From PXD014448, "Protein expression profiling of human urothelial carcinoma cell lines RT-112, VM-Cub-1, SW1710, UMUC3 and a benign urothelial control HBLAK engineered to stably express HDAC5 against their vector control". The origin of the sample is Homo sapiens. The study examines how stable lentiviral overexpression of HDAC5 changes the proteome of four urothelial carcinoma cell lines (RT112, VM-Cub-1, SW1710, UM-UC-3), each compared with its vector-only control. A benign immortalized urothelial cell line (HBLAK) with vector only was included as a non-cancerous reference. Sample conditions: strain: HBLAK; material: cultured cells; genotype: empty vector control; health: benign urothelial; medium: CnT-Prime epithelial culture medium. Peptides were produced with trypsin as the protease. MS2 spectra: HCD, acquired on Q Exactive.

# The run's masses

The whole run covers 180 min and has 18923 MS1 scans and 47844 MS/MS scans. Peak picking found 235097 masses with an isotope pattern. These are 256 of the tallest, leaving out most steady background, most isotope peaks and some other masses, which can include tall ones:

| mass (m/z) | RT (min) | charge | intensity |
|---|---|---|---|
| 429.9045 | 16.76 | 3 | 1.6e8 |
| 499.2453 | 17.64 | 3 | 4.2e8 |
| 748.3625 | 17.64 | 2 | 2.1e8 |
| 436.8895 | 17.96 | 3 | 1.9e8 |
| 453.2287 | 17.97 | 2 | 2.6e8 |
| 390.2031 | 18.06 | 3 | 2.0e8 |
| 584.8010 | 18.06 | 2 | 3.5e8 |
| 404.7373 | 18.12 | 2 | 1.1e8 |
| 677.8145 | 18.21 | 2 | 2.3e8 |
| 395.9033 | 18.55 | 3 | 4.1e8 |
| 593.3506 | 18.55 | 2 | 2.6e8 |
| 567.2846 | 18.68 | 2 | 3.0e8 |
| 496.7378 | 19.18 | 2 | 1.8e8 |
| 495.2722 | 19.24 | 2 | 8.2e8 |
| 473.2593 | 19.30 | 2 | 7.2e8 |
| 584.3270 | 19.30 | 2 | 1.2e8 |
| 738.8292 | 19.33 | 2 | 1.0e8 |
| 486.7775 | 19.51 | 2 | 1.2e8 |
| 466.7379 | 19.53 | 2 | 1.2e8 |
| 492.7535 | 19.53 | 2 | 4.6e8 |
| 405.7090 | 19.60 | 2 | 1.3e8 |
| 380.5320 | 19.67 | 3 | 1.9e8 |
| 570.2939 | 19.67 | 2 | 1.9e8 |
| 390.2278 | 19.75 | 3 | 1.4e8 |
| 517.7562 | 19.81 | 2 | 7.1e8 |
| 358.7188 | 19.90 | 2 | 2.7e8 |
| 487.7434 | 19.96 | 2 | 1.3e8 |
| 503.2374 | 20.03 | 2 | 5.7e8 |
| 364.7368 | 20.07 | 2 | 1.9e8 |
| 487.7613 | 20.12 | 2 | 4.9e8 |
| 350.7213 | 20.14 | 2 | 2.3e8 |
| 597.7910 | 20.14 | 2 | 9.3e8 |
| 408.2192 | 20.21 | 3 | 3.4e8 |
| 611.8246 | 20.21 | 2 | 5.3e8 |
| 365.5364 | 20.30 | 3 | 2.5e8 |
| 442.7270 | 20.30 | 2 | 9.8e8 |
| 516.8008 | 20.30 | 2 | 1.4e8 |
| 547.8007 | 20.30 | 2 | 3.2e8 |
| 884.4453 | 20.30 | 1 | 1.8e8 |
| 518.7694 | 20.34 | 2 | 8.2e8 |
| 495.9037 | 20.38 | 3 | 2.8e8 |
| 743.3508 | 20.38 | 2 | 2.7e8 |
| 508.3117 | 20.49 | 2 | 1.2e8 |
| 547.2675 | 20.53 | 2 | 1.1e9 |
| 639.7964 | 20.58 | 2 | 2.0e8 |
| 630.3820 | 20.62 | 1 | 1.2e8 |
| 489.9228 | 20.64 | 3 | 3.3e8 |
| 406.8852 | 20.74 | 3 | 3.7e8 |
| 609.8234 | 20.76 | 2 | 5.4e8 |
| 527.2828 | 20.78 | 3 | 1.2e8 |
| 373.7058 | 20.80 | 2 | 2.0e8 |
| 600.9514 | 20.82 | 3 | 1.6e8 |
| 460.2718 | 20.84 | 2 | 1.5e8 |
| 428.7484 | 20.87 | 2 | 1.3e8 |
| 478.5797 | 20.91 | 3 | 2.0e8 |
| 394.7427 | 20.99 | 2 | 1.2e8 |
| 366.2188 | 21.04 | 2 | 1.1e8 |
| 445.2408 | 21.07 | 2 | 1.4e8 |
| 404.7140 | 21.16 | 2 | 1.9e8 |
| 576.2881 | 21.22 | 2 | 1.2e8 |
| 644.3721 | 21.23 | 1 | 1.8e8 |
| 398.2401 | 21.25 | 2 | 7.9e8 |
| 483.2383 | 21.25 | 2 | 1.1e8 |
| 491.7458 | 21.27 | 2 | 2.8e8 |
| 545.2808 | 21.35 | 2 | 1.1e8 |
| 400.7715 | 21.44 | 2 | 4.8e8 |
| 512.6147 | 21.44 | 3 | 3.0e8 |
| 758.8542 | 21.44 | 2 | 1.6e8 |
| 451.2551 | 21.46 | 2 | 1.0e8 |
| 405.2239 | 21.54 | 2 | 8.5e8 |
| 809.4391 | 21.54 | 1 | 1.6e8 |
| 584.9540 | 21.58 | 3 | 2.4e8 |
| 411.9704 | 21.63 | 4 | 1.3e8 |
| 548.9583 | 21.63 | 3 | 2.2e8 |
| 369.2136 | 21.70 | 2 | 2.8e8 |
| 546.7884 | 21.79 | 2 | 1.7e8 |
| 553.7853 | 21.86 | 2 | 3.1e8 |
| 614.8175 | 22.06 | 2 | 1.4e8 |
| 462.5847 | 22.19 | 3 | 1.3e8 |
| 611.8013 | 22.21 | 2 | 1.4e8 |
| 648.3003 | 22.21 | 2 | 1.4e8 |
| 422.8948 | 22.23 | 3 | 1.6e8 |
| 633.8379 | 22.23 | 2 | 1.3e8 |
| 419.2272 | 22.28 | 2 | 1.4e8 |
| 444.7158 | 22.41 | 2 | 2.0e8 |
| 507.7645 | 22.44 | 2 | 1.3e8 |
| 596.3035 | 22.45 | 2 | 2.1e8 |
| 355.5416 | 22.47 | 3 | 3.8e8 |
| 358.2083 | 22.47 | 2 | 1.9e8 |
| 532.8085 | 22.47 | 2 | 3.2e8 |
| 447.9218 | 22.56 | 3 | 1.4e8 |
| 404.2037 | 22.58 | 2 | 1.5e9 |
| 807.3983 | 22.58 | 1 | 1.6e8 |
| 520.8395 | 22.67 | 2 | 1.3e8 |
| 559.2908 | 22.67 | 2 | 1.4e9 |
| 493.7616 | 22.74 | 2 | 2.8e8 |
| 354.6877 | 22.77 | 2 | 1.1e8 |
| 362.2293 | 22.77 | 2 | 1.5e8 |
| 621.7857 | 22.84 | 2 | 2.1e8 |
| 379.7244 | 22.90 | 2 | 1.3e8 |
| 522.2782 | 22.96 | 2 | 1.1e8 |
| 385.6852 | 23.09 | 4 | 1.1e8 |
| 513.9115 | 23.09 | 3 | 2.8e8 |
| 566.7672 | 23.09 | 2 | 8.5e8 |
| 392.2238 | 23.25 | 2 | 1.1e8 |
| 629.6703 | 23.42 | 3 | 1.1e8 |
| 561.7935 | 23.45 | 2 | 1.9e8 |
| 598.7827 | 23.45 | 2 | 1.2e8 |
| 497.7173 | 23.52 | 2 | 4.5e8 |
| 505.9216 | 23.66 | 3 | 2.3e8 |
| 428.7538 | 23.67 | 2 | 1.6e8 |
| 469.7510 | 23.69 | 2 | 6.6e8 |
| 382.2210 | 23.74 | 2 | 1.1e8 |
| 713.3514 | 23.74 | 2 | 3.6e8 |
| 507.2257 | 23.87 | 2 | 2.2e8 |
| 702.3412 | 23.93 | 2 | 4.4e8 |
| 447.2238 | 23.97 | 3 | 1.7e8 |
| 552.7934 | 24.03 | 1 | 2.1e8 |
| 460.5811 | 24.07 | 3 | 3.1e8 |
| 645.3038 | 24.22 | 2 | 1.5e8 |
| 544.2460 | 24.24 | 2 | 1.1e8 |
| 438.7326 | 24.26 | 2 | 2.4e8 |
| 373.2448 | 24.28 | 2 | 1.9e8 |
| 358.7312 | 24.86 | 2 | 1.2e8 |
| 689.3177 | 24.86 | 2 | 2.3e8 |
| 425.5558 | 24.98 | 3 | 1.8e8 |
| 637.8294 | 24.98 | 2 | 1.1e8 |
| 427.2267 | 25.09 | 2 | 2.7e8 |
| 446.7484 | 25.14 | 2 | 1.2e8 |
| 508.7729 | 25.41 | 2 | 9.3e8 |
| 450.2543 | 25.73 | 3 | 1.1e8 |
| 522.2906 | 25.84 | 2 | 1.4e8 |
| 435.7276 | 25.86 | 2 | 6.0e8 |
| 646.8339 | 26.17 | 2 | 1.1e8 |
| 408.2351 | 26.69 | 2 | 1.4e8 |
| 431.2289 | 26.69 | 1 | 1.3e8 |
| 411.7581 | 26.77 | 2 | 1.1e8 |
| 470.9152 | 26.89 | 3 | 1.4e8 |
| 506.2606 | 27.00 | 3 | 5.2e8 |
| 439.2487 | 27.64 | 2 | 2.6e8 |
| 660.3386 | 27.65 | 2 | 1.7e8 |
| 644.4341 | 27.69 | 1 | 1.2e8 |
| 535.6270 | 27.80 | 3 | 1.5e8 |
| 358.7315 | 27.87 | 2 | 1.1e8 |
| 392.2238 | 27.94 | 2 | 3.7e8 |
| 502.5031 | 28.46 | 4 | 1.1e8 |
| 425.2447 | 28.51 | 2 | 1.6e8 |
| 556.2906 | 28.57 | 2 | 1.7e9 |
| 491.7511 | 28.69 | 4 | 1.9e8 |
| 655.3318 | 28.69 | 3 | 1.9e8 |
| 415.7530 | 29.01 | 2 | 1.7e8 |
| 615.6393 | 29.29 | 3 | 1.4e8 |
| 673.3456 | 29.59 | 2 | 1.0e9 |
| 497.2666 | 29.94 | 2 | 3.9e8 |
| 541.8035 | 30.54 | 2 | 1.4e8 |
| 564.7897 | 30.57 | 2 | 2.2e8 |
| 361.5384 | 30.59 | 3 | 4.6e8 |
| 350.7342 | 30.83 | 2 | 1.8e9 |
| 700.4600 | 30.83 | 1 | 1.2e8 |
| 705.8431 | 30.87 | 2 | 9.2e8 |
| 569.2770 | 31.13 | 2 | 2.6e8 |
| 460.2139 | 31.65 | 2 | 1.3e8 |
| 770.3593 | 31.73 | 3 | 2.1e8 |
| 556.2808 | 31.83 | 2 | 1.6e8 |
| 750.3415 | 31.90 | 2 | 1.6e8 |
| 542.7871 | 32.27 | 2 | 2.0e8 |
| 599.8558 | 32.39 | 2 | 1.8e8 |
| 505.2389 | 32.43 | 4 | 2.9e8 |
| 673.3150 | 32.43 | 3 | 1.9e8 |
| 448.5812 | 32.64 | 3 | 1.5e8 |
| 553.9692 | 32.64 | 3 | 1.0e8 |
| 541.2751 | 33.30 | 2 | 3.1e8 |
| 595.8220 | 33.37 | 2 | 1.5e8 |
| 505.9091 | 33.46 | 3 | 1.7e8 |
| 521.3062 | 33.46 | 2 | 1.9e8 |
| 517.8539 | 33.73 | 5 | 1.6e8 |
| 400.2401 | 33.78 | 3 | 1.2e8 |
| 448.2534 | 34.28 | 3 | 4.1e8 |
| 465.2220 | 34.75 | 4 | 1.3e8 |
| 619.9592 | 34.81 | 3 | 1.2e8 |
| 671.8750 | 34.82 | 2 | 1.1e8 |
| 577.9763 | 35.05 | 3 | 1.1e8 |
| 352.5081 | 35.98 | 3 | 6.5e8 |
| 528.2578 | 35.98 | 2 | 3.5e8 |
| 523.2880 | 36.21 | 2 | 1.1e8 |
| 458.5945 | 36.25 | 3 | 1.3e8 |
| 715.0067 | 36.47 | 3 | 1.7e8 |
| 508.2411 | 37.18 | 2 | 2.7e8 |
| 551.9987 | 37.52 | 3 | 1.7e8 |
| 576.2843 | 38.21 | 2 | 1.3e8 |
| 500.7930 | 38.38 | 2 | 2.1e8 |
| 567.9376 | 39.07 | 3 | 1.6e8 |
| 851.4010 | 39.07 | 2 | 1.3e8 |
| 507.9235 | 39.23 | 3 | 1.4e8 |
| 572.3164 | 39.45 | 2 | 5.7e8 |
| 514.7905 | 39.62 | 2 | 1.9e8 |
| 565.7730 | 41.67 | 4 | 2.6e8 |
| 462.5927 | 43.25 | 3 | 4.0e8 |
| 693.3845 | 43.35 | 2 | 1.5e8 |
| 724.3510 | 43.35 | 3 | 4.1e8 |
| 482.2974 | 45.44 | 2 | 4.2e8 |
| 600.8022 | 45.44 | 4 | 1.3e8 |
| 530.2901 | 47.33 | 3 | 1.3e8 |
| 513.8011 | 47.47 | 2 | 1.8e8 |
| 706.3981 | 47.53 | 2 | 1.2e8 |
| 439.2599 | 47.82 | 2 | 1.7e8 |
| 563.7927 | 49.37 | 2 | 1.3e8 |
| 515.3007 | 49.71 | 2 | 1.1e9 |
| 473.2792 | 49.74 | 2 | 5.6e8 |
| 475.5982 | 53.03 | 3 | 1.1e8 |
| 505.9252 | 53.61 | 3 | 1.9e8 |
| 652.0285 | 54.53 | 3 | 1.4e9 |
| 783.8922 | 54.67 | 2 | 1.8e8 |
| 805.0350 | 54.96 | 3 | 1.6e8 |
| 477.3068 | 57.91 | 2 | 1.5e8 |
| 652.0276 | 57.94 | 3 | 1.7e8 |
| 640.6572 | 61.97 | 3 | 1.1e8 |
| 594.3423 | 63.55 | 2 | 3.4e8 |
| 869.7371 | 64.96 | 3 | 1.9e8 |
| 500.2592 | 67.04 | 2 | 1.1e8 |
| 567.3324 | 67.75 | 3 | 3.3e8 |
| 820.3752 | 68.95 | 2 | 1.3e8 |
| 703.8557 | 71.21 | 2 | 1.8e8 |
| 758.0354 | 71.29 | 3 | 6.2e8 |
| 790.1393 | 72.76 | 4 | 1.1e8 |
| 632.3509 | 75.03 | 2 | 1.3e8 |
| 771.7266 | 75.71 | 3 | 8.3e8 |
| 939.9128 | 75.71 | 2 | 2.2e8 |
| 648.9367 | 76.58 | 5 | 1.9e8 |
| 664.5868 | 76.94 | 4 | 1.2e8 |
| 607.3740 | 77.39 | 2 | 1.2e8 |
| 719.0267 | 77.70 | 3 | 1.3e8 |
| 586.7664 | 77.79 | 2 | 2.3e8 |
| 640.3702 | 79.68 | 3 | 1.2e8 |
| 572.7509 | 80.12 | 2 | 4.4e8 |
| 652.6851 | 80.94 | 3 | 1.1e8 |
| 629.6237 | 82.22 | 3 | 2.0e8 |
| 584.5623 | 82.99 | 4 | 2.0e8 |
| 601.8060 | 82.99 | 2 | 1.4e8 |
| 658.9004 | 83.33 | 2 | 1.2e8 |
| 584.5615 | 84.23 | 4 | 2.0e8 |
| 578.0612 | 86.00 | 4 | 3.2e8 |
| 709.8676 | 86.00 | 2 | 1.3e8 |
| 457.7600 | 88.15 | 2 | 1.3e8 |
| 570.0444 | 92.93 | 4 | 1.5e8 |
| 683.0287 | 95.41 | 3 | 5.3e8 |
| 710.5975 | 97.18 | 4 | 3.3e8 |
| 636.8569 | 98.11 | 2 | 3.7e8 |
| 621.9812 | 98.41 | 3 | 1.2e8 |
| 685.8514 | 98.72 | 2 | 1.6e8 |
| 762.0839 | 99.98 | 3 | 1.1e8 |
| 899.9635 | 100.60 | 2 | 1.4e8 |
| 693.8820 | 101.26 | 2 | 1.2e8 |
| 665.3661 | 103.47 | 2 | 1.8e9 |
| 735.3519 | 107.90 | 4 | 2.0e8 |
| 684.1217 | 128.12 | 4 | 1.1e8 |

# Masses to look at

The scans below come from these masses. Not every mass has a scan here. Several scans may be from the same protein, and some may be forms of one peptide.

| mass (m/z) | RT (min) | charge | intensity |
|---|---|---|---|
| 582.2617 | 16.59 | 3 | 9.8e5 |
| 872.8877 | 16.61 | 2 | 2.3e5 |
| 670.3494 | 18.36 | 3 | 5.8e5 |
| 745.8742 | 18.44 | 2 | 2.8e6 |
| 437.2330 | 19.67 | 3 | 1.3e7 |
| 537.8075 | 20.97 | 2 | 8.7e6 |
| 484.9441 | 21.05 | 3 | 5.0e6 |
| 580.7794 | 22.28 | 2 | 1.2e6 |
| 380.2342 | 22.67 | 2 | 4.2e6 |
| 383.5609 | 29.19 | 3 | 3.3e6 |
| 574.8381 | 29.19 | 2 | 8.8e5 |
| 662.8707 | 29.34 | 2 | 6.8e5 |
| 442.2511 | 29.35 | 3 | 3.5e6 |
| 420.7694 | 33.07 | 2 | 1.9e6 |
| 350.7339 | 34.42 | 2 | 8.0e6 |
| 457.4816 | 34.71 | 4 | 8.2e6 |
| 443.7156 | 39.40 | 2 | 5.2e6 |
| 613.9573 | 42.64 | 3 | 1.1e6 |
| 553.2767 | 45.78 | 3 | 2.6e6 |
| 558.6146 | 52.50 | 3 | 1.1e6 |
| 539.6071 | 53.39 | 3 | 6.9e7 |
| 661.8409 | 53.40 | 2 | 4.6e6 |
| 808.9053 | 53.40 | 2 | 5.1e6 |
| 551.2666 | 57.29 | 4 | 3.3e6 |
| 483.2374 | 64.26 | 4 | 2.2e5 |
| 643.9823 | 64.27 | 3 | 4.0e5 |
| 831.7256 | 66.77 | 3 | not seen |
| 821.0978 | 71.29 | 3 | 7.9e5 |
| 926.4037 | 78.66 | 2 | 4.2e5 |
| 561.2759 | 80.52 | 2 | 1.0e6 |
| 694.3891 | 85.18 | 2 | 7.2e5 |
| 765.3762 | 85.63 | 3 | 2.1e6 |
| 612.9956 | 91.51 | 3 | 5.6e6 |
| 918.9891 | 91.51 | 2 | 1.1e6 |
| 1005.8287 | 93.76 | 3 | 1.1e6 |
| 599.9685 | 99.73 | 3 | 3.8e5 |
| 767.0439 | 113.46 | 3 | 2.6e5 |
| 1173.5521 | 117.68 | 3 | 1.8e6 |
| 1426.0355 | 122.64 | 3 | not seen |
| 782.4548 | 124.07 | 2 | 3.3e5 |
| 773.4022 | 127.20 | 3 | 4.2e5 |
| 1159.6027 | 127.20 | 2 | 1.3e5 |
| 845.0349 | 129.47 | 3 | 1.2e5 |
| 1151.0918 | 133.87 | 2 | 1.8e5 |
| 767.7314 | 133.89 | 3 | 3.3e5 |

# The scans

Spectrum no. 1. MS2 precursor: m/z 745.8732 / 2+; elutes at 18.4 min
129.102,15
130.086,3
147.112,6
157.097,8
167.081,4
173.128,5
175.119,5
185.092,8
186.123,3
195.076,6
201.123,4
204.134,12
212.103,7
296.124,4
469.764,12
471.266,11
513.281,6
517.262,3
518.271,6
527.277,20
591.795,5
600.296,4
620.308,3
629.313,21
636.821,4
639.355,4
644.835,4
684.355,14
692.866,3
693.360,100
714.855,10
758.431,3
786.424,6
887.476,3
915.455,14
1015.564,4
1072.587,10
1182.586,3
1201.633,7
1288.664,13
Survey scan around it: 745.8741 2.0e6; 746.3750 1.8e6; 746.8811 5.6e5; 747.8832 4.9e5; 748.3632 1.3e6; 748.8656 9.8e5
ID: LSNRPAFM(cam)PSEGK
Posterior probability: 0.70
Close rivals: ISNRPAFM(cam)PSEGK 0.15
These differ only by I and L, which have the same mass.
Peak labels, assuming the first: y1-18 129.102; y2 204.134; b4 471.266; y1 147.112; b7 786.424; a2 173.128; b6 639.355; b2 201.123; y2-18 186.123; a7 758.431; y5 517.262; y1-17 130.086

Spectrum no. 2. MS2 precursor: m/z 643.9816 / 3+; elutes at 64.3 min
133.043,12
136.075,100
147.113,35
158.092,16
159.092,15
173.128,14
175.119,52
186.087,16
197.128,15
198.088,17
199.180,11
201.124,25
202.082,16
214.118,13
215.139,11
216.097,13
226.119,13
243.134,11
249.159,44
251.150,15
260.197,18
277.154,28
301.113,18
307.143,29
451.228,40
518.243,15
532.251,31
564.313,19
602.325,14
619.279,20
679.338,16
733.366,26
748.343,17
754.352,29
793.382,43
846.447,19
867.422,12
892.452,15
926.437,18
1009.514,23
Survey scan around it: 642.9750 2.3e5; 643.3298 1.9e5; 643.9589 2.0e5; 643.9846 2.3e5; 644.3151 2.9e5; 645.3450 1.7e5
ID: DGQVHLFEHILNGYC(cam)K
Posterior probability: 0.90
Peak labels: immonium Y 136.075; y1 147.113; b9^2 532.251; y2 307.143; y6 754.352; b3 301.113; b8 926.437; immonium C(cam) 133.043

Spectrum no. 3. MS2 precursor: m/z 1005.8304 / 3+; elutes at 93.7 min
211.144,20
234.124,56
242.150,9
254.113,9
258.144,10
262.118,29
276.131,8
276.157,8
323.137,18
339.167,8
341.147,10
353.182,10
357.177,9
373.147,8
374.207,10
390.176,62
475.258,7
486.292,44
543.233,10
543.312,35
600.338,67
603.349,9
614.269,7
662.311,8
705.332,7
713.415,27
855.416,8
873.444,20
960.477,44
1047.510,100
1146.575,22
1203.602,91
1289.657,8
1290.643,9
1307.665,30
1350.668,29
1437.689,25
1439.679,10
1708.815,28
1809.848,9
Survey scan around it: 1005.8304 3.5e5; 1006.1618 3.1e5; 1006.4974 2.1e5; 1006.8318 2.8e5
ID: NFQLDSKPLYTPSSSFGVSSC(cam)LGGPLEK
Posterior probability: 0.99
Peak labels: y10 1047.510; y12 1203.602; y6 600.338; b3 390.176; a2 234.124; y9 960.477; y4 486.292; y5 543.312; b11 1307.665; y13 1350.668; b2 262.118; y17 1708.815; y7 713.415; y14 1437.689; y11 1146.575; internal-PL 211.144; y8 873.444; y2-18 258.144; internal-PLY 374.207; internal-QLD 357.177; y18 1809.848; b11-17 1290.643; internal-QL 242.150; y2 276.157; b11-18 1289.657; internal-FQ 276.131; b3-17 373.147

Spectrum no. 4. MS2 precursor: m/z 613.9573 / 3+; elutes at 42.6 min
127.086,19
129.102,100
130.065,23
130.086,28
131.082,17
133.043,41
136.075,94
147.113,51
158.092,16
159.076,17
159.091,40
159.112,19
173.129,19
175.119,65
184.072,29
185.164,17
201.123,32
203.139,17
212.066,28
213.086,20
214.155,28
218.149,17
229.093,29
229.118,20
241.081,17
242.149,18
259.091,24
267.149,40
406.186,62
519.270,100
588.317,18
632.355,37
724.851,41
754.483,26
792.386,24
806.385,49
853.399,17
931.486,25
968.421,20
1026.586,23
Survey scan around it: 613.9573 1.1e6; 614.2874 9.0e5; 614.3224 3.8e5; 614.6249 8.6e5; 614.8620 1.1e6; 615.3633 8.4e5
ID: NNYLREEEC(cam)ILAC(cam)R
Posterior probability: 0.90
Peak labels: y4 519.270; immonium Y 136.075; y1 175.119; y3 406.186; y12^2 806.385; immonium C(cam) 133.043; y11^2 724.851; y5 632.355; b2 229.093; b2-17 212.066; y6 792.386; internal-EE 259.091; internal-EE-18 241.081; y1-17 158.092

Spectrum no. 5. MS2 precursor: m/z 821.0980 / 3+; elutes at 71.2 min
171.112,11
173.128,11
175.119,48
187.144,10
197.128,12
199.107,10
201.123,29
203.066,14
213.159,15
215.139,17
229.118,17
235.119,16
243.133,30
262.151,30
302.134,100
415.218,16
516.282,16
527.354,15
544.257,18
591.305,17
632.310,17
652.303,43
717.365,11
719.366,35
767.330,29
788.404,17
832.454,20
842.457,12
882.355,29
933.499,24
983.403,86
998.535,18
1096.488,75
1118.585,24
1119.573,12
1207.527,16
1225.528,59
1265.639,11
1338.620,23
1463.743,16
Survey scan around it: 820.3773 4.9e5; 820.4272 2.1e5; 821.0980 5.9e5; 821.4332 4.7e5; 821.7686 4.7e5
ID: VPTQPH(cam)APIPTFGQTIQTTVDR
Posterior probability: 0.55
Close rivals: (cam)-VPTQPHAPIPTFGQTIQTTVDR 0.15
Positional isomers that this scan does not fully resolve.
Peak labels, assuming the first: y1 175.119; y6 719.366; y10 1118.585; y8 933.499; y7 832.454; b9 998.535; y5 591.305; b7 788.404; y13 1463.743; b2 197.128; y11 1265.639; b6 717.365

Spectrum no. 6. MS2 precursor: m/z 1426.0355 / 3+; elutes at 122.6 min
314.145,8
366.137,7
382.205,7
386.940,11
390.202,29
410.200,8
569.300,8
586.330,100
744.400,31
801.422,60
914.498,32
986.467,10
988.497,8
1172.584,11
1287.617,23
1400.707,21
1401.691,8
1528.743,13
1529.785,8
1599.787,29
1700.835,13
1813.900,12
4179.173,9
ID: not identified

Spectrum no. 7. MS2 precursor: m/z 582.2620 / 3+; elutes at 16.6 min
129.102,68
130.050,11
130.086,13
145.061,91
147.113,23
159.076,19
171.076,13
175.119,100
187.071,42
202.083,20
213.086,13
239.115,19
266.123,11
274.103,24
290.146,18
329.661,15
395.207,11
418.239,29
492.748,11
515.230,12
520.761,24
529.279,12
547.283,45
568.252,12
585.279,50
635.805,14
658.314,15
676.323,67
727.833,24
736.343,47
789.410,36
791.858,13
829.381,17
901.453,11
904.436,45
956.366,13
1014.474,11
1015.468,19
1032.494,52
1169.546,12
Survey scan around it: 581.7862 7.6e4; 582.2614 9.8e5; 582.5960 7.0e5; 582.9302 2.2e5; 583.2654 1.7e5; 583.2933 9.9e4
ID: SGESNTHQDIEEKDR
Posterior probability: 0.99
Peak labels: y1 175.119; b2 145.061; y5 676.323; y8 1032.494; y9^2 585.279; y12^2 736.343; y4 547.283; y7 904.436; internal-GE 187.071; y6 789.410; y3 418.239; y12-17^2 727.833; b3 274.103; internal-SN 202.083; internal-GE-28 159.076; y8-17 1015.468; internal-TH 239.115; y2 290.146; y14^2 829.381; y5-18 658.314; y5-18^2 329.661; y10^2 635.805; b9 956.366; y13-18^2 791.858; y4-18 529.279; y9 1169.546; y6^2 395.207; y8-18 1014.474; internal-HQ 266.123

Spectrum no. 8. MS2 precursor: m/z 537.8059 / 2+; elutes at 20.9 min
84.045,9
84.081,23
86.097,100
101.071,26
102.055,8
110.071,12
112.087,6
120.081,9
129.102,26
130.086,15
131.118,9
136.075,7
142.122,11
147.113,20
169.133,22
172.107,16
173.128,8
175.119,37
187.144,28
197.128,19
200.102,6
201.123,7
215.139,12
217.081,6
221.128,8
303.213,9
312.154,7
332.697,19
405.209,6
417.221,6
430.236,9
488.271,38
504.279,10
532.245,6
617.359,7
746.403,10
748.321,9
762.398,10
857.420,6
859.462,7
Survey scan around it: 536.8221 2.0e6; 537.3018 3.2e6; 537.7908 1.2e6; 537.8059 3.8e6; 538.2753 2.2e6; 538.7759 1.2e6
ID: no confident match

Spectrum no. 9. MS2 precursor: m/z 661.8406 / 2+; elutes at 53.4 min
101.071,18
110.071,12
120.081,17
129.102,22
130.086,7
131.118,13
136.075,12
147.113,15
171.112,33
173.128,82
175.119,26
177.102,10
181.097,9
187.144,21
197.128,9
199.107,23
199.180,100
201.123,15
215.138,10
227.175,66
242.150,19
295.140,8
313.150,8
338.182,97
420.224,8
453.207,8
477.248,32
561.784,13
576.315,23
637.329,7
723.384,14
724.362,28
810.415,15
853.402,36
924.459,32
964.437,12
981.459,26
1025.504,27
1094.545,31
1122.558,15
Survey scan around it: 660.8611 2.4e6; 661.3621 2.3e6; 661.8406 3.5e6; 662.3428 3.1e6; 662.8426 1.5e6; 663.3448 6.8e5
ID: SLPTNSFVGC(cam)LK
Posterior probability: 0.99
Peak labels: a2 173.128; y8 924.459; y4 477.248; y9 1025.504; y5 576.315; y1-18 129.102; immonium F 120.081; y10 1122.558; y1 147.113; y7 810.415; b2 201.123; y6 723.384; y10^2 561.784; internal-PTN-18 295.140; y3 420.224; internal-PTN 313.150; y1-17 130.086

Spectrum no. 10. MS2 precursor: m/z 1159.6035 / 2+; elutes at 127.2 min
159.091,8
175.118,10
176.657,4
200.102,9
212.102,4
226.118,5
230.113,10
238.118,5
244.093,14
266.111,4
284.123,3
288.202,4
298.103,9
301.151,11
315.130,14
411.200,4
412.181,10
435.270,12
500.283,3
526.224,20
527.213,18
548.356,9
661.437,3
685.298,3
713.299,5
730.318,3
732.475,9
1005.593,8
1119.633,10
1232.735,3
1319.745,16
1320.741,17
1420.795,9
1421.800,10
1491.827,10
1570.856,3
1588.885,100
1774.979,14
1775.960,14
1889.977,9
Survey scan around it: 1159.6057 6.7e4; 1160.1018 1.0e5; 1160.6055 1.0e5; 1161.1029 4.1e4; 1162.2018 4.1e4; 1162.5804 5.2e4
ID: QTAQDWPATSLNC(cam)IAILFLR
Posterior probability: 0.99
Peak labels: y14 1588.885; b5-18 526.224; b5-17 527.213; y11+i 1320.741; y11 1319.745; internal-QD 244.093; internal-AQD 315.130; y15 1774.979; y3 435.270; b3 301.151; y13 1491.827; y12+i 1421.800; b4-17 412.181; b2 230.113; y9 1119.633; y1 175.118; y6 732.475; y16 1889.977; y12 1420.795; internal-AQ 200.102; y4 548.356; immonium W 159.091; y8 1005.593; b2-18 212.102; b4-18 411.200; y2 288.202; y5 661.437; y14-18 1570.856; b3-17 284.123; b6 730.318

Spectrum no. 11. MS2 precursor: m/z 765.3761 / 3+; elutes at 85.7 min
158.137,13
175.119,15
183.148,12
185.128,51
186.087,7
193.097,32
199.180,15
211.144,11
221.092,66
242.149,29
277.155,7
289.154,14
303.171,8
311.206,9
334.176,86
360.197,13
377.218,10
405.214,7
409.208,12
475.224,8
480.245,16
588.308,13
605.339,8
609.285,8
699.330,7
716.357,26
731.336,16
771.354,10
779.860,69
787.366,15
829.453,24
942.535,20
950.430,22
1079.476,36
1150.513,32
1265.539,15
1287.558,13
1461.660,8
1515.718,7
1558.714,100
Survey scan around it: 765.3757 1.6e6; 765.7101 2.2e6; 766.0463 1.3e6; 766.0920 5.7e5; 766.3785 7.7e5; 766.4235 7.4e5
ID: no reliable match

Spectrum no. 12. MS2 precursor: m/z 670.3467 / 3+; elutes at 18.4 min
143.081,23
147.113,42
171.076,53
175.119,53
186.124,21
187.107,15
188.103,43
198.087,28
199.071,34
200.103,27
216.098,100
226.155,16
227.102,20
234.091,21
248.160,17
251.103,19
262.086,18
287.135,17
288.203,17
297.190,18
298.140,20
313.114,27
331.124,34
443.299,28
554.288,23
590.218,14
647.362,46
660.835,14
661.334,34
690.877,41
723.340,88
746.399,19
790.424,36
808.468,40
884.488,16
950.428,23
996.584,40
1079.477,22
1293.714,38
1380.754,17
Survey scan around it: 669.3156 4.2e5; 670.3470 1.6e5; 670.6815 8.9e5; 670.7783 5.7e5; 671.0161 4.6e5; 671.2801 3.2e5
ID: NTDVAQSPEAPKQEAPAKK
Posterior probability: 0.90
Peak labels: b2 216.098; y12^2 647.362; a2 188.103; y1 147.113; y13^2 690.877; y9 996.584; y12 1293.714; y15^2 790.424; b2-17 199.071; b3 331.124; y4 443.299; b2-18 198.087; internal-AQ 200.103; b3-18 313.114; internal-PE 227.102; internal-PEA 298.140; y14-17^2 746.399; internal-APK 297.190; internal-AQS 287.135; y13 1380.754; internal-PK 226.155

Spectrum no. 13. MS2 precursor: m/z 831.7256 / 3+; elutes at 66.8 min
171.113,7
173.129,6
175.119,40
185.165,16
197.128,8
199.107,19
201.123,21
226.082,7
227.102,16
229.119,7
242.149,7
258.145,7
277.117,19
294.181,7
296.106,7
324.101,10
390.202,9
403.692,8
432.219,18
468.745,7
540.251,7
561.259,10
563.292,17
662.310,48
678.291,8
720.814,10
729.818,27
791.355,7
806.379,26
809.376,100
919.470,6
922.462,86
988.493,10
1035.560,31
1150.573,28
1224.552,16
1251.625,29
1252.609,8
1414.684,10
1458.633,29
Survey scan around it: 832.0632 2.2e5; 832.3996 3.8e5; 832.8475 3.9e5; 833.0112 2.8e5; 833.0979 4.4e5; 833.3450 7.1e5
ID: KRYDQDLC(cam)YTDILFTEQER
Posterior probability: 0.99
Peak labels: y6 809.376; y7 922.462; y5 662.310; y1 175.119; b11 1458.633; y10 1251.625; y9 1150.573; b11^2 729.818; b6 806.379; internal-DL-28 201.123; y3 432.219; b4 563.292; b9-18 1224.552; y4 561.259; internal-C(cam)Y 324.101; y11 1414.684; b11-18^2 720.814; b6^2 403.692; internal-DL 229.119; internal-C(cam)Y-28 296.106; b8^2 540.251; b7 919.470

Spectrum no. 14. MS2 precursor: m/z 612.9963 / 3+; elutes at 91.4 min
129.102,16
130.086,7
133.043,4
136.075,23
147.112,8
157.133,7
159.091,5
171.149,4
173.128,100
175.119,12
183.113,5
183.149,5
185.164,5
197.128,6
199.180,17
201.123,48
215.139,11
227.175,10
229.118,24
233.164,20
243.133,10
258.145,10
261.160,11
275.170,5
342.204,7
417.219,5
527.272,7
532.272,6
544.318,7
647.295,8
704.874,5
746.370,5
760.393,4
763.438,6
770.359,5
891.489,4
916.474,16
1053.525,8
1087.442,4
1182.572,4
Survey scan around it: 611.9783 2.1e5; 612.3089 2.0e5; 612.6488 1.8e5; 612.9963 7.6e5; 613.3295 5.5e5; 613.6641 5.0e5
ID: SLVEIIEHGLVDEQQK
Posterior probability: 0.99
Peak labels: a2 173.128; b2 201.123; internal-VE 229.118; internal-II-28 199.180; y1-18 129.102; y8 916.474; internal-EI-28 215.139; y2-17 258.145; internal-II 227.175; internal-EI 243.133; y1 147.112; y5 647.295; y9 1053.525; y9^2 527.272; internal-LVE 342.204; y1-17 130.086; y4 532.272; y2 275.170; b2-18 183.113; y6 746.370; y12^2 704.874; y10 1182.572; y13-18^2 760.393

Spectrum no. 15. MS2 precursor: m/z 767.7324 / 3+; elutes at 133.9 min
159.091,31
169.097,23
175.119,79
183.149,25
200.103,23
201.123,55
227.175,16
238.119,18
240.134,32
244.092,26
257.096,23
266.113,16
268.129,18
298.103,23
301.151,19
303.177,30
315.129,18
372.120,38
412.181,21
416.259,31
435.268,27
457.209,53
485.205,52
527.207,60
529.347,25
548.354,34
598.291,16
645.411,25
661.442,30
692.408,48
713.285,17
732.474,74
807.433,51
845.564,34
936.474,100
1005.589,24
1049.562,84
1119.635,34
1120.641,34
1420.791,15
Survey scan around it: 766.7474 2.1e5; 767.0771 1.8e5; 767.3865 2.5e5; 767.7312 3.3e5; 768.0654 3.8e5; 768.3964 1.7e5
Relative to scan 10, the neutral mass is about 17.02 Da lighter. Recurring here: scan 10's y1, y3, y4, y5, y6, y8, y9 and y12. Shifted by that mass: that scan's b6 to 713.285.
ID: (pyro)-QTAQDWPATSLNC(cam)IAILFLR
Posterior probability: 0.90
Peak labels: y1 175.119; y6 732.474; b5 527.207; y4 548.354; y9+i 1120.641; y9 1119.635; y7 845.564; immonium W 159.091; y5 661.442; y3 435.268; y8 1005.589; b4 412.181; internal-TAQ 301.151; internal-AQD 315.129; b6 713.285; b3-18 266.113; y12 1420.791

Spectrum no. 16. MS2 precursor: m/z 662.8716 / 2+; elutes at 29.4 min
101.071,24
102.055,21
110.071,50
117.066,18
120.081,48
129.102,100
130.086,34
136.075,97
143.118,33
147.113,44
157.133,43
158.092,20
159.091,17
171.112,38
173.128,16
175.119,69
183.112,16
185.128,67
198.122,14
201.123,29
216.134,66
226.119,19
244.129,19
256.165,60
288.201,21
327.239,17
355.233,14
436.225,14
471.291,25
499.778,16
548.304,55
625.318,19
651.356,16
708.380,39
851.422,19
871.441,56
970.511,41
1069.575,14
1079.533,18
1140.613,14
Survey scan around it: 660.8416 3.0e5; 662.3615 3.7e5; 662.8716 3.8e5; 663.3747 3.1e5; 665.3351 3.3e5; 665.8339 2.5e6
ID: ALAVVYGPHEIR
Posterior probability: 0.99
Peak labels: immonium Y 136.075; y1 175.119; b2 185.128; b3 256.165; y7 871.441; immonium H 110.071; a2 157.133; y8 970.511; y6 708.380; internal-AV 171.112; internal-AV-28 143.118; immonium E 102.055; y2 288.201; y1-17 158.092; a4 327.239; y5 651.356; y10 1140.613; y7^2 436.225; b4 355.233; y9 1069.575

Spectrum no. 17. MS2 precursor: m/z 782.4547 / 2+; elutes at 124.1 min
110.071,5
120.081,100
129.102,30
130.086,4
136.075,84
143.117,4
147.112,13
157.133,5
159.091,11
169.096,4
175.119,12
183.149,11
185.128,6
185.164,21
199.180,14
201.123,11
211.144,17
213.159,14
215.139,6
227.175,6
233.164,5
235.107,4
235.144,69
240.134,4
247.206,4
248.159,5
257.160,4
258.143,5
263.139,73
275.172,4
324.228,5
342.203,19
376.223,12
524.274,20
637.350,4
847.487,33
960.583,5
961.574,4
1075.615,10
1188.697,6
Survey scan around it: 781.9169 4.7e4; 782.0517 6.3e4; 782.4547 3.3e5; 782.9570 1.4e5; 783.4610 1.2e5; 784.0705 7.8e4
ID: YVILDIPLLFETK
Posterior probability: 0.99
Peak labels: immonium F 120.081; immonium Y 136.075; b2 263.139; a2 235.144; y7 847.487; y1-18 129.102; internal-VI-28 185.164; y4 524.274; internal-ILD 342.203; internal-IP 211.144; internal-VI 213.159; internal-IL-28 199.180; y1 147.112; b3 376.223; internal-IP-28 183.149; y9 1075.615; y10 1188.697; internal-IL 227.175; y8 960.583; y2 248.159; internal-IPL 324.228; y5 637.350; y1-17 130.086

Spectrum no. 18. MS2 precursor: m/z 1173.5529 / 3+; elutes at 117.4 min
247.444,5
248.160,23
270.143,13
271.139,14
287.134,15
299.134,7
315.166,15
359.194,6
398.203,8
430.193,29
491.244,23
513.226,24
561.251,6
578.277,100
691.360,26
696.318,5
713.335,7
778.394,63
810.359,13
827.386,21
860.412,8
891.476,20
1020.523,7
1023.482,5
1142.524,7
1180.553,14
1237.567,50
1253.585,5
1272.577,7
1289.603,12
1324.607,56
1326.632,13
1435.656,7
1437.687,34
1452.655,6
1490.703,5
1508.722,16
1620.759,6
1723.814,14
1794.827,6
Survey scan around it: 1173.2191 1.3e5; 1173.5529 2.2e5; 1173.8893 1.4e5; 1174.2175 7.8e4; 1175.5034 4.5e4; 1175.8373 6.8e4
ID: unassigned

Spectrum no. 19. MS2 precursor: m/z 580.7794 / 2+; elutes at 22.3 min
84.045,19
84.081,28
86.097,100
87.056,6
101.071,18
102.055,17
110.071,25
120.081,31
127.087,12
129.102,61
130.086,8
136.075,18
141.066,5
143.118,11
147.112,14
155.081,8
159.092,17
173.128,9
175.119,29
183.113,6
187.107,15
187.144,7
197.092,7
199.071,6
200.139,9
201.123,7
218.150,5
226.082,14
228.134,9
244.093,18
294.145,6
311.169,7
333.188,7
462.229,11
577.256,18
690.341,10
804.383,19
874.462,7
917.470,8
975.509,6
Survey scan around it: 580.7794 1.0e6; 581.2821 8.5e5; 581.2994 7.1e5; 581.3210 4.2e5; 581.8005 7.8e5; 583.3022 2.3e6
ID: ENINIDEASR
Posterior probability: 0.99
Peak labels: immonium L/I 86.097; y1 175.119; immonium E-18 84.045; y7 804.383; y5 577.256; b2 244.093; a1 102.055; b2-18 226.082; y4 462.229; y6 690.341; y8 917.470; y3 333.188; immonium N 87.056

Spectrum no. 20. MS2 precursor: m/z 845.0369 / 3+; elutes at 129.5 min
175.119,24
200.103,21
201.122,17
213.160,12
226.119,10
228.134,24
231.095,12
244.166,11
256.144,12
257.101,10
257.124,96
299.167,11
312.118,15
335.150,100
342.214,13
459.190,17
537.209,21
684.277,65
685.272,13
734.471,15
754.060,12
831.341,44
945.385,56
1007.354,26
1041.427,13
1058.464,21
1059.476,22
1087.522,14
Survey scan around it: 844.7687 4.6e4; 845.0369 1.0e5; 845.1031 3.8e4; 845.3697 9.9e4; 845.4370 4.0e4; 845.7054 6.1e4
ID: AQGLPWSC(cam)TMEDVLNFFSDC(cam)R
Posterior probability: 0.90
Peak labels: y2 335.150; b3 257.124; y5 684.277; y7 945.385; y6 831.341; y1 175.119; internal-LN 228.134; y8+i 1059.476; y8 1058.464; b2 200.103; y4 537.209; internal-VL 213.160

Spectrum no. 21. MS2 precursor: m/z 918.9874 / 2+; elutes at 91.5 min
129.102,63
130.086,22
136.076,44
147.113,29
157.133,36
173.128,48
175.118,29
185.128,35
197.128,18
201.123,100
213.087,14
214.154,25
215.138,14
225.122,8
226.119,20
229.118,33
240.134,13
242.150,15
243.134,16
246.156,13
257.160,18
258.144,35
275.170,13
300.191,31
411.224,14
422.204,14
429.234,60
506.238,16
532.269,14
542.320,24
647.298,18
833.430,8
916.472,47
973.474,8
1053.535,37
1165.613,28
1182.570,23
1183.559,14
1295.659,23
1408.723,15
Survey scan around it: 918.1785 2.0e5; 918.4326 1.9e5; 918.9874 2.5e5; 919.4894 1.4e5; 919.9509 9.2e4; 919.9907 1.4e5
The same neutral mass as scan 14, in a different charge state and at about the same time. Recurring here: scan 14's b2, y1, y2, y4, y5, y8, y9 and y10.
ID: SLVEIIEHGLVDEQQK
Posterior probability: 0.99
Peak labels: b2 201.123; y1-18 129.102; b4 429.234; a2 173.128; y8 916.472; y9 1053.535; y2-17 258.144; internal-VE 229.118; b3 300.191; y1 147.113; b5 542.320; y10 1182.570; y11 1295.659; y1-17 130.086; y5 647.298; y2-18 257.160; internal-EI 243.134; internal-EI-28 215.138; y4 532.269; b4-18 411.224; y2 275.170; internal-EI-18 225.122

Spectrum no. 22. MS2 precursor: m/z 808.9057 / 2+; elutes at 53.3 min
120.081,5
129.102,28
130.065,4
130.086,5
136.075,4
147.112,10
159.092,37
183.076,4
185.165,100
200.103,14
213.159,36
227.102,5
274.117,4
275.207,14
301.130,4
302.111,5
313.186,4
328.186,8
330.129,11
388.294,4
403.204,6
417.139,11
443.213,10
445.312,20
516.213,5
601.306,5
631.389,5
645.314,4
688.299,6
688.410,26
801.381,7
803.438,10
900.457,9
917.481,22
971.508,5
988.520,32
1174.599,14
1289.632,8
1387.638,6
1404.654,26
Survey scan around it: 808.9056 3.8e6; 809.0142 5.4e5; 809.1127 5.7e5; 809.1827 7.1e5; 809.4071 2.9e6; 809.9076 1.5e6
ID: IVDDWANDGWGLKK
Posterior probability: 0.99
Peak labels: a2 185.165; immonium W 159.092; b2 213.159; y9 988.520; y1-18 129.102; y6 688.410; y12 1404.654; y8 917.481; y4 445.312; y2 275.207; y10 1174.599; internal-VDD 330.129; internal-DDW 417.139; b4 443.213; y7 803.438; y1 147.112; y8-17 900.457; b3 328.186; y11 1289.632; y5 631.389; internal-DW 302.111; y1-17 130.086; internal-DW-28 274.117; y11^2 645.314; internal-GWG 301.130; y3 388.294

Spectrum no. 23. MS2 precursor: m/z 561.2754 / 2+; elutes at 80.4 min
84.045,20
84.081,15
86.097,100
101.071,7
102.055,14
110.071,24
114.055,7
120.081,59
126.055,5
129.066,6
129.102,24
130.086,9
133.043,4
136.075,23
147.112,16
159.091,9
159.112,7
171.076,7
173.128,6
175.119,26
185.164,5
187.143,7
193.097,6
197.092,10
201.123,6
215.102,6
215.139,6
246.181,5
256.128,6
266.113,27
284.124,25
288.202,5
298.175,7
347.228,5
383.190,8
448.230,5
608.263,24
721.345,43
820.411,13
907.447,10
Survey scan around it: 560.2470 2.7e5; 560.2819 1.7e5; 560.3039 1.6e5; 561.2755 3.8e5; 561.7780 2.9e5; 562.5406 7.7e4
ID: (ac)-ATSVLC(cam)C(cam)LR
Posterior probability: 0.99
Peak labels: immonium L/I 86.097; y5 721.345; y1 175.119; b3-18 284.124; y4 608.263; y6 820.411; b2-18 197.092; y7 907.447; b4-18 383.190; b1 114.055; b2 215.102; y3 448.230; y2 288.202; immonium C(cam) 133.043

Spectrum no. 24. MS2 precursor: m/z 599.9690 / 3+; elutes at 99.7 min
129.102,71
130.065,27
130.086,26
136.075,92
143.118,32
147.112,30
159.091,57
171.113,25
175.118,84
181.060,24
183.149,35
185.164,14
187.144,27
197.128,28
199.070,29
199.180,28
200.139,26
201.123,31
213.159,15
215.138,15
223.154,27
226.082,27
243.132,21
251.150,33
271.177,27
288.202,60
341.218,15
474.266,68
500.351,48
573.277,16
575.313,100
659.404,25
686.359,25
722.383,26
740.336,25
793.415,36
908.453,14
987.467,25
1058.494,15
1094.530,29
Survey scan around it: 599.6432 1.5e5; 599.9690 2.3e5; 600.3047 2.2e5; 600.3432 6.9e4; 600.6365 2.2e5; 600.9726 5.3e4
ID: ENPIHIWDAFTGELR
Posterior probability: 0.99
Peak labels: y5 575.313; y1 175.118; y4 474.266; y2 288.202; immonium W 159.091; y7 793.415; internal-IH 251.150; y9 1094.530; internal-IH-28 223.154; b2-18 226.082; y2-17 271.177; y6 722.383; b8-18 987.467; b6-18 686.359; internal-EL 243.132; b5-18 573.277; b9-18 1058.494; internal-EL-28 215.138; y8 908.453

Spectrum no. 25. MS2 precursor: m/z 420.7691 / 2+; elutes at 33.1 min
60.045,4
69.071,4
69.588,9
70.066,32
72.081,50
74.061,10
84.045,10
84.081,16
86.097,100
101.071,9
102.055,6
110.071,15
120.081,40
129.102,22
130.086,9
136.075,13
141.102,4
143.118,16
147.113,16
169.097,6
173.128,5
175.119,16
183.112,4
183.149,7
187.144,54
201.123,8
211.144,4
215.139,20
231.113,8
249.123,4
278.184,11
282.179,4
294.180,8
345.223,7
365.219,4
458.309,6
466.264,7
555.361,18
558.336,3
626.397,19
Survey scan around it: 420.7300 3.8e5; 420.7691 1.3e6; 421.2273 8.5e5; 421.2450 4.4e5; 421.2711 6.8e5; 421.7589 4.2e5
ID: TIAPIIGR
Posterior probability: 0.99
Peak labels: immonium L/I 86.097; a2 187.144; immonium P 70.066; b2 215.139; y6 626.397; y5 555.361; y1 175.119; y5^2 278.184; a1 74.061; internal-PI-28 183.149; y3 345.223; internal-AP 169.097; y4 458.309; internal-IAP 282.179; internal-PI 211.144; internal-AP-28 141.102; b4-18 365.219

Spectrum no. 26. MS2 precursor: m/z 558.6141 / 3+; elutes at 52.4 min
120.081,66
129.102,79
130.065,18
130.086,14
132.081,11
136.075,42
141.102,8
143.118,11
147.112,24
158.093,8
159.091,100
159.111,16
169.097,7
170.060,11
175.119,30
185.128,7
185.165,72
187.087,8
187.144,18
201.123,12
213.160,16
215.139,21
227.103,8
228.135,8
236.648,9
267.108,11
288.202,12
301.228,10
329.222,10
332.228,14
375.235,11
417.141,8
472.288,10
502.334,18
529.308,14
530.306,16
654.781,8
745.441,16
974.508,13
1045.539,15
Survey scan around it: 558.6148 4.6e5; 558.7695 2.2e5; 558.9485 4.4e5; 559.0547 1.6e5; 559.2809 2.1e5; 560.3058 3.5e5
Relative to scan 22, the neutral mass is about 57.02 Da heavier. The peaks in common include that scan's b2 and y1. Shifted by that mass: scan 22's y2 to 332.228, y4 to 502.334, y6 to 745.441, y8 to 974.508, y9 to 1045.539.
ID: IVDDWANDGWGLK(cam)K
Posterior probability: 0.90
Peak labels: immonium W 159.091; y1-18 129.102; a2 185.165; y1 147.112; y4 502.334; y6 745.441; b2 213.160; y9 1045.539; y1-17 130.086; y2 332.228; y8 974.508; internal-DDW 417.141

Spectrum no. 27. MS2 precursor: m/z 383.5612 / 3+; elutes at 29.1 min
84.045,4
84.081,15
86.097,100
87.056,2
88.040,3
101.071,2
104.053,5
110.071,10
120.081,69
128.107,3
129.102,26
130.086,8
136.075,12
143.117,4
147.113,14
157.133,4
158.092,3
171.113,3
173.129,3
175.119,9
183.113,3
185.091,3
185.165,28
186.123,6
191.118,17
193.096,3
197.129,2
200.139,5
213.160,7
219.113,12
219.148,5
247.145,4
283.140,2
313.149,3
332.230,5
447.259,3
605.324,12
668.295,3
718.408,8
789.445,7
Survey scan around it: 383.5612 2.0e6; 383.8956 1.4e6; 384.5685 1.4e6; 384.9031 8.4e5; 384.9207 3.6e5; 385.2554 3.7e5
ID: LVFALGTDGKK
Posterior probability: 0.99
Peak labels: immonium L/I 86.097; immonium F 120.081; a2 185.165; y1-18 129.102; internal-FA-28 191.118; immonium K-17 84.081; y1 147.113; internal-FA 219.113; y6 605.324; y1-17 130.086; y7 718.408; y8 789.445; b2 213.160; internal-GK 186.123; internal-VF-28 219.148; y3 332.230; internal-LG-28 143.117; internal-VF 247.145; immonium D 88.040; internal-LG 171.113; y4 447.259

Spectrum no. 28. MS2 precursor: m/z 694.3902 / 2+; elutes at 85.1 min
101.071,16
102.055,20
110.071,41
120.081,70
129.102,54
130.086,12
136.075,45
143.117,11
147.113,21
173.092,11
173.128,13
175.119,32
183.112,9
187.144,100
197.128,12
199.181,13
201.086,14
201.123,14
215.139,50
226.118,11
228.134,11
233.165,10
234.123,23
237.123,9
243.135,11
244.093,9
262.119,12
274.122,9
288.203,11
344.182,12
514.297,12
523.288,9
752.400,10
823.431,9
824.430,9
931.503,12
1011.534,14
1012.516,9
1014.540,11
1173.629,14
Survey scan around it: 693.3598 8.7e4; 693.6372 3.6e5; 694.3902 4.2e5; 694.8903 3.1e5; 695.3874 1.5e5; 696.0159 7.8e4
ID: QLLN(-nh3)AITHPEIR
Posterior probability: 0.20
Close rivals: TIEIESLNEVLK 0.20; Q(-nh3)LLNAITHPEIR 0.15
Peak labels, assuming the first: immonium H 110.071; y1 175.119; immonium E 102.055; a1 101.071; y4 514.297; y2 288.203; y6 752.400; b5 523.288

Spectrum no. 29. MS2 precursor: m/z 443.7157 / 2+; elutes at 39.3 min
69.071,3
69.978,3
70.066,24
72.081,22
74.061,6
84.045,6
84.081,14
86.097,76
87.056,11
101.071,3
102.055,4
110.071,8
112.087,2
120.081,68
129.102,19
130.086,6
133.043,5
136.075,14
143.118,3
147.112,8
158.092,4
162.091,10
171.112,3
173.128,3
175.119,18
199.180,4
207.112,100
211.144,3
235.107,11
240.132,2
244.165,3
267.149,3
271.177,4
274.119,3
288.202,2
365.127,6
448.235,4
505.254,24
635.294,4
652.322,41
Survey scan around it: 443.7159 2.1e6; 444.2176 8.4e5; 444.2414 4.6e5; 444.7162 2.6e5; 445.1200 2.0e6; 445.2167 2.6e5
ID: SFFGC(cam)LR
Posterior probability: 0.99
Peak labels: a2 207.112; immonium L/I 86.097; immonium F 120.081; y5 652.322; y4 505.254; y1 175.119; b2 235.107; internal-FGC(cam) 365.127; immonium C(cam) 133.043; y5-17 635.294; y1-17 158.092; y2-17 271.177; y3 448.235; internal-C(cam)L 274.119; y2 288.202; immonium R-17 112.087

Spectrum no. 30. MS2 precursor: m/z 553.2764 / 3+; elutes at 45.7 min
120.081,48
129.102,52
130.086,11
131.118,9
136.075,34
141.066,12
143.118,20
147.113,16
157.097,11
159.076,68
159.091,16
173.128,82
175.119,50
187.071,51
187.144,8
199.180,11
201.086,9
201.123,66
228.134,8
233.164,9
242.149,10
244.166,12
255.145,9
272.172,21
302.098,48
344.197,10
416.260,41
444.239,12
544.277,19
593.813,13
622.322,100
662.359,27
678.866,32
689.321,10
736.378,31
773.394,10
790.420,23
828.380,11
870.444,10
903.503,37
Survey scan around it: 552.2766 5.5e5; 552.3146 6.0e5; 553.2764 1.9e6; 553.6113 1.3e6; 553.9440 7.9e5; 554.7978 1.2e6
ID: DADIGVAEAERDAGIR
Posterior probability: 0.99
Peak labels: y12^2 622.322; a2 159.076; internal-GV-28 129.102; b2 187.071; y1 175.119; b3 302.098; y4 416.260; y13^2 678.866; y14^2 736.378; y10^2 544.277; y11^2 593.813; y8^2 444.239; internal-GV 157.097; internal-AGI 242.149; y6^2 344.197; y8-17 870.444; internal-AE 201.086; internal-GVA 228.134

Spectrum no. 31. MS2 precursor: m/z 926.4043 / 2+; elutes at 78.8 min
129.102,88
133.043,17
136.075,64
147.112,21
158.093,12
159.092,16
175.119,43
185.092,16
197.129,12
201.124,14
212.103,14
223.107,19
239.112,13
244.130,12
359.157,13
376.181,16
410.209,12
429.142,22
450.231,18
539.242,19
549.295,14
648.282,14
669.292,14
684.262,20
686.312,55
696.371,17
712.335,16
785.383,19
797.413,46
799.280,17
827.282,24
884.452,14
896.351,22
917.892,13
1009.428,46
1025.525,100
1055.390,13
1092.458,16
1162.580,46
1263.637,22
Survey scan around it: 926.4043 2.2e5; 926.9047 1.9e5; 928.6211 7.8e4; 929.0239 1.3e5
ID: C(pyrocam)GDLC(cam)THVETFVSSTR
Posterior probability: 0.70
Peak labels: y9 1025.525; y7 797.413; y10 1162.580; y1 175.119; b7 827.282; b4 429.142; y11 1263.637; y4 450.231; a7 799.280; immonium C(cam) 133.043; y6 696.371; y12^2 712.335; y5 549.295; internal-TH 239.112; b9 1055.390; p-17^2 917.892; y1-17 158.093

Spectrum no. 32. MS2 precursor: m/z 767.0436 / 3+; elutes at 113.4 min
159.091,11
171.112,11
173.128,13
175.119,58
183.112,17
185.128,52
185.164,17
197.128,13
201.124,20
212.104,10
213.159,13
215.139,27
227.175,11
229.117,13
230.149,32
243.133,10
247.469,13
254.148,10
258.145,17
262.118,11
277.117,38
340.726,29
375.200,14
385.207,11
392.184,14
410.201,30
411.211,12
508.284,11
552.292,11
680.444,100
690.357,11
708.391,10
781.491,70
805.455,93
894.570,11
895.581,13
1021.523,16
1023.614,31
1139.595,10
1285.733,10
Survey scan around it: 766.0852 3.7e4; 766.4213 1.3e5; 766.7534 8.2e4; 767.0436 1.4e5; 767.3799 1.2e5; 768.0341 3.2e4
ID: unassigned

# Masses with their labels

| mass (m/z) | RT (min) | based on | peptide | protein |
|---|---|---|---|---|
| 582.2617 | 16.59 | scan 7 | SGESNTHQDIEEKDR | CLPX |
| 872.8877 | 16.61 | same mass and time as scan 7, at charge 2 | SGESNTHQDIEEKDR | CLPX |
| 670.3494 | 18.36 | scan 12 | NTDVAQSPEAPKQEAPAKK | RRBP1 |
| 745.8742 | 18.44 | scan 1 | LSNRPAFM(cam)PSEGK (I or L uncertain) | ACTN4 (or a close relative) |
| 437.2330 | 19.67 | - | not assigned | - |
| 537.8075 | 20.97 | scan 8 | not assigned | - |
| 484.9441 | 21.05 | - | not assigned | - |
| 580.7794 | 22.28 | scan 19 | ENINIDEASR | RAB38 |
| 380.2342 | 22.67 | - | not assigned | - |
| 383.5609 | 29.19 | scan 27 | LVFALGTDGKK | LAMA3 |
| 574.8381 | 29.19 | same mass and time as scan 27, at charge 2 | LVFALGTDGKK | LAMA3 |
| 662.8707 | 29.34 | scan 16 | ALAVVYGPHEIR | EXOSC4 |
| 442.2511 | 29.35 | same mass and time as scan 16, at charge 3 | ALAVVYGPHEIR | EXOSC4 |
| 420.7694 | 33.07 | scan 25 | TIAPIIGR | CDC5L |
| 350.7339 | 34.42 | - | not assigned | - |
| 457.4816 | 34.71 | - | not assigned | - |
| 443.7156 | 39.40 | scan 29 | SFFGC(cam)LR | LAMA3 |
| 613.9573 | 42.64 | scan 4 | NNYLREEEC(cam)ILAC(cam)R | SPINT1 |
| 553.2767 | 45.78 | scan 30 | DADIGVAEAERDAGIR | FLOT2 |
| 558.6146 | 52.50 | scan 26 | IVDDWANDGWGLK(cam)K | CANX |
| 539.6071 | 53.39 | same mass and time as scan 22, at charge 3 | IVDDWANDGWGLKK | CANX |
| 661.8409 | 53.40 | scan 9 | SLPTNSFVGC(cam)LK | LAMA3 |
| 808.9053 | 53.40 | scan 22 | IVDDWANDGWGLKK | CANX |
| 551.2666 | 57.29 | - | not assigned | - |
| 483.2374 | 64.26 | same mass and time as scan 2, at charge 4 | DGQVHLFEHILNGYC(cam)K | WDR43 |
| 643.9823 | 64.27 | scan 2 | DGQVHLFEHILNGYC(cam)K | WDR43 |
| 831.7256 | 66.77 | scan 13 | KRYDQDLC(cam)YTDILFTEQER | EFTUD2 |
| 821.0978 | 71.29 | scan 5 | VPTQPH(cam)APIPTFGQTIQTTVDR (uncertain) | LAMA3, if the peptide is right |
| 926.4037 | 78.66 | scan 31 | C(pyrocam)GDLC(cam)THVETFVSSTR (uncertain) | CLPX, if the peptide is right |
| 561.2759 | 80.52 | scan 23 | (ac)-ATSVLC(cam)C(cam)LR | SPRYD7 |
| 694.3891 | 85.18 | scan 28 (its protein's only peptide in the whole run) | QLLN(-nh3)AITHPEIR (only a guess) | DCAKD, if the peptide is right (rests on one peptide) |
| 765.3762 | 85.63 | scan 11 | not assigned | - |
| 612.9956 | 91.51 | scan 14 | SLVEIIEHGLVDEQQK | SF3B1 |
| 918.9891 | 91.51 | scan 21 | SLVEIIEHGLVDEQQK | SF3B1 |
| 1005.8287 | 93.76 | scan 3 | NFQLDSKPLYTPSSSFGVSSC(cam)LGGPLEK | LAMA3 |
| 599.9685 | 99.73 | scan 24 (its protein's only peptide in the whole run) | ENPIHIWDAFTGELR | WRAP53 (rests on one peptide) |
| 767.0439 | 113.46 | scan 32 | not assigned | - |
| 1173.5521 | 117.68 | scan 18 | not assigned | - |
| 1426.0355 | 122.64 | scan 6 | not assigned | - |
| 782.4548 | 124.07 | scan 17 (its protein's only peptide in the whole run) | YVILDIPLLFETK | DCAKD (rests on one peptide) |
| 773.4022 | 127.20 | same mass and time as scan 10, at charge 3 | QTAQDWPATSLNC(cam)IAILFLR | PTCD3 |
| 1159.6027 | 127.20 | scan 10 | QTAQDWPATSLNC(cam)IAILFLR | PTCD3 |
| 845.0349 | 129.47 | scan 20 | AQGLPWSC(cam)TMEDVLNFFSDC(cam)R | GRSF1 |
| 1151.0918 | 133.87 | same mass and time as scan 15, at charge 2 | (pyro)-QTAQDWPATSLNC(cam)IAILFLR | PTCD3 |
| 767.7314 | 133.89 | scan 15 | (pyro)-QTAQDWPATSLNC(cam)IAILFLR | PTCD3 |

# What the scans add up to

- Scans 3, 9, 27 and 29: 4 peptides of Laminin subunit alpha-3 (LAMA3, Q16787). These scans cover residues 3044-3054, 3118-3157 and 3298-3304 of its 3333 residues. Scan 5 may belong here too.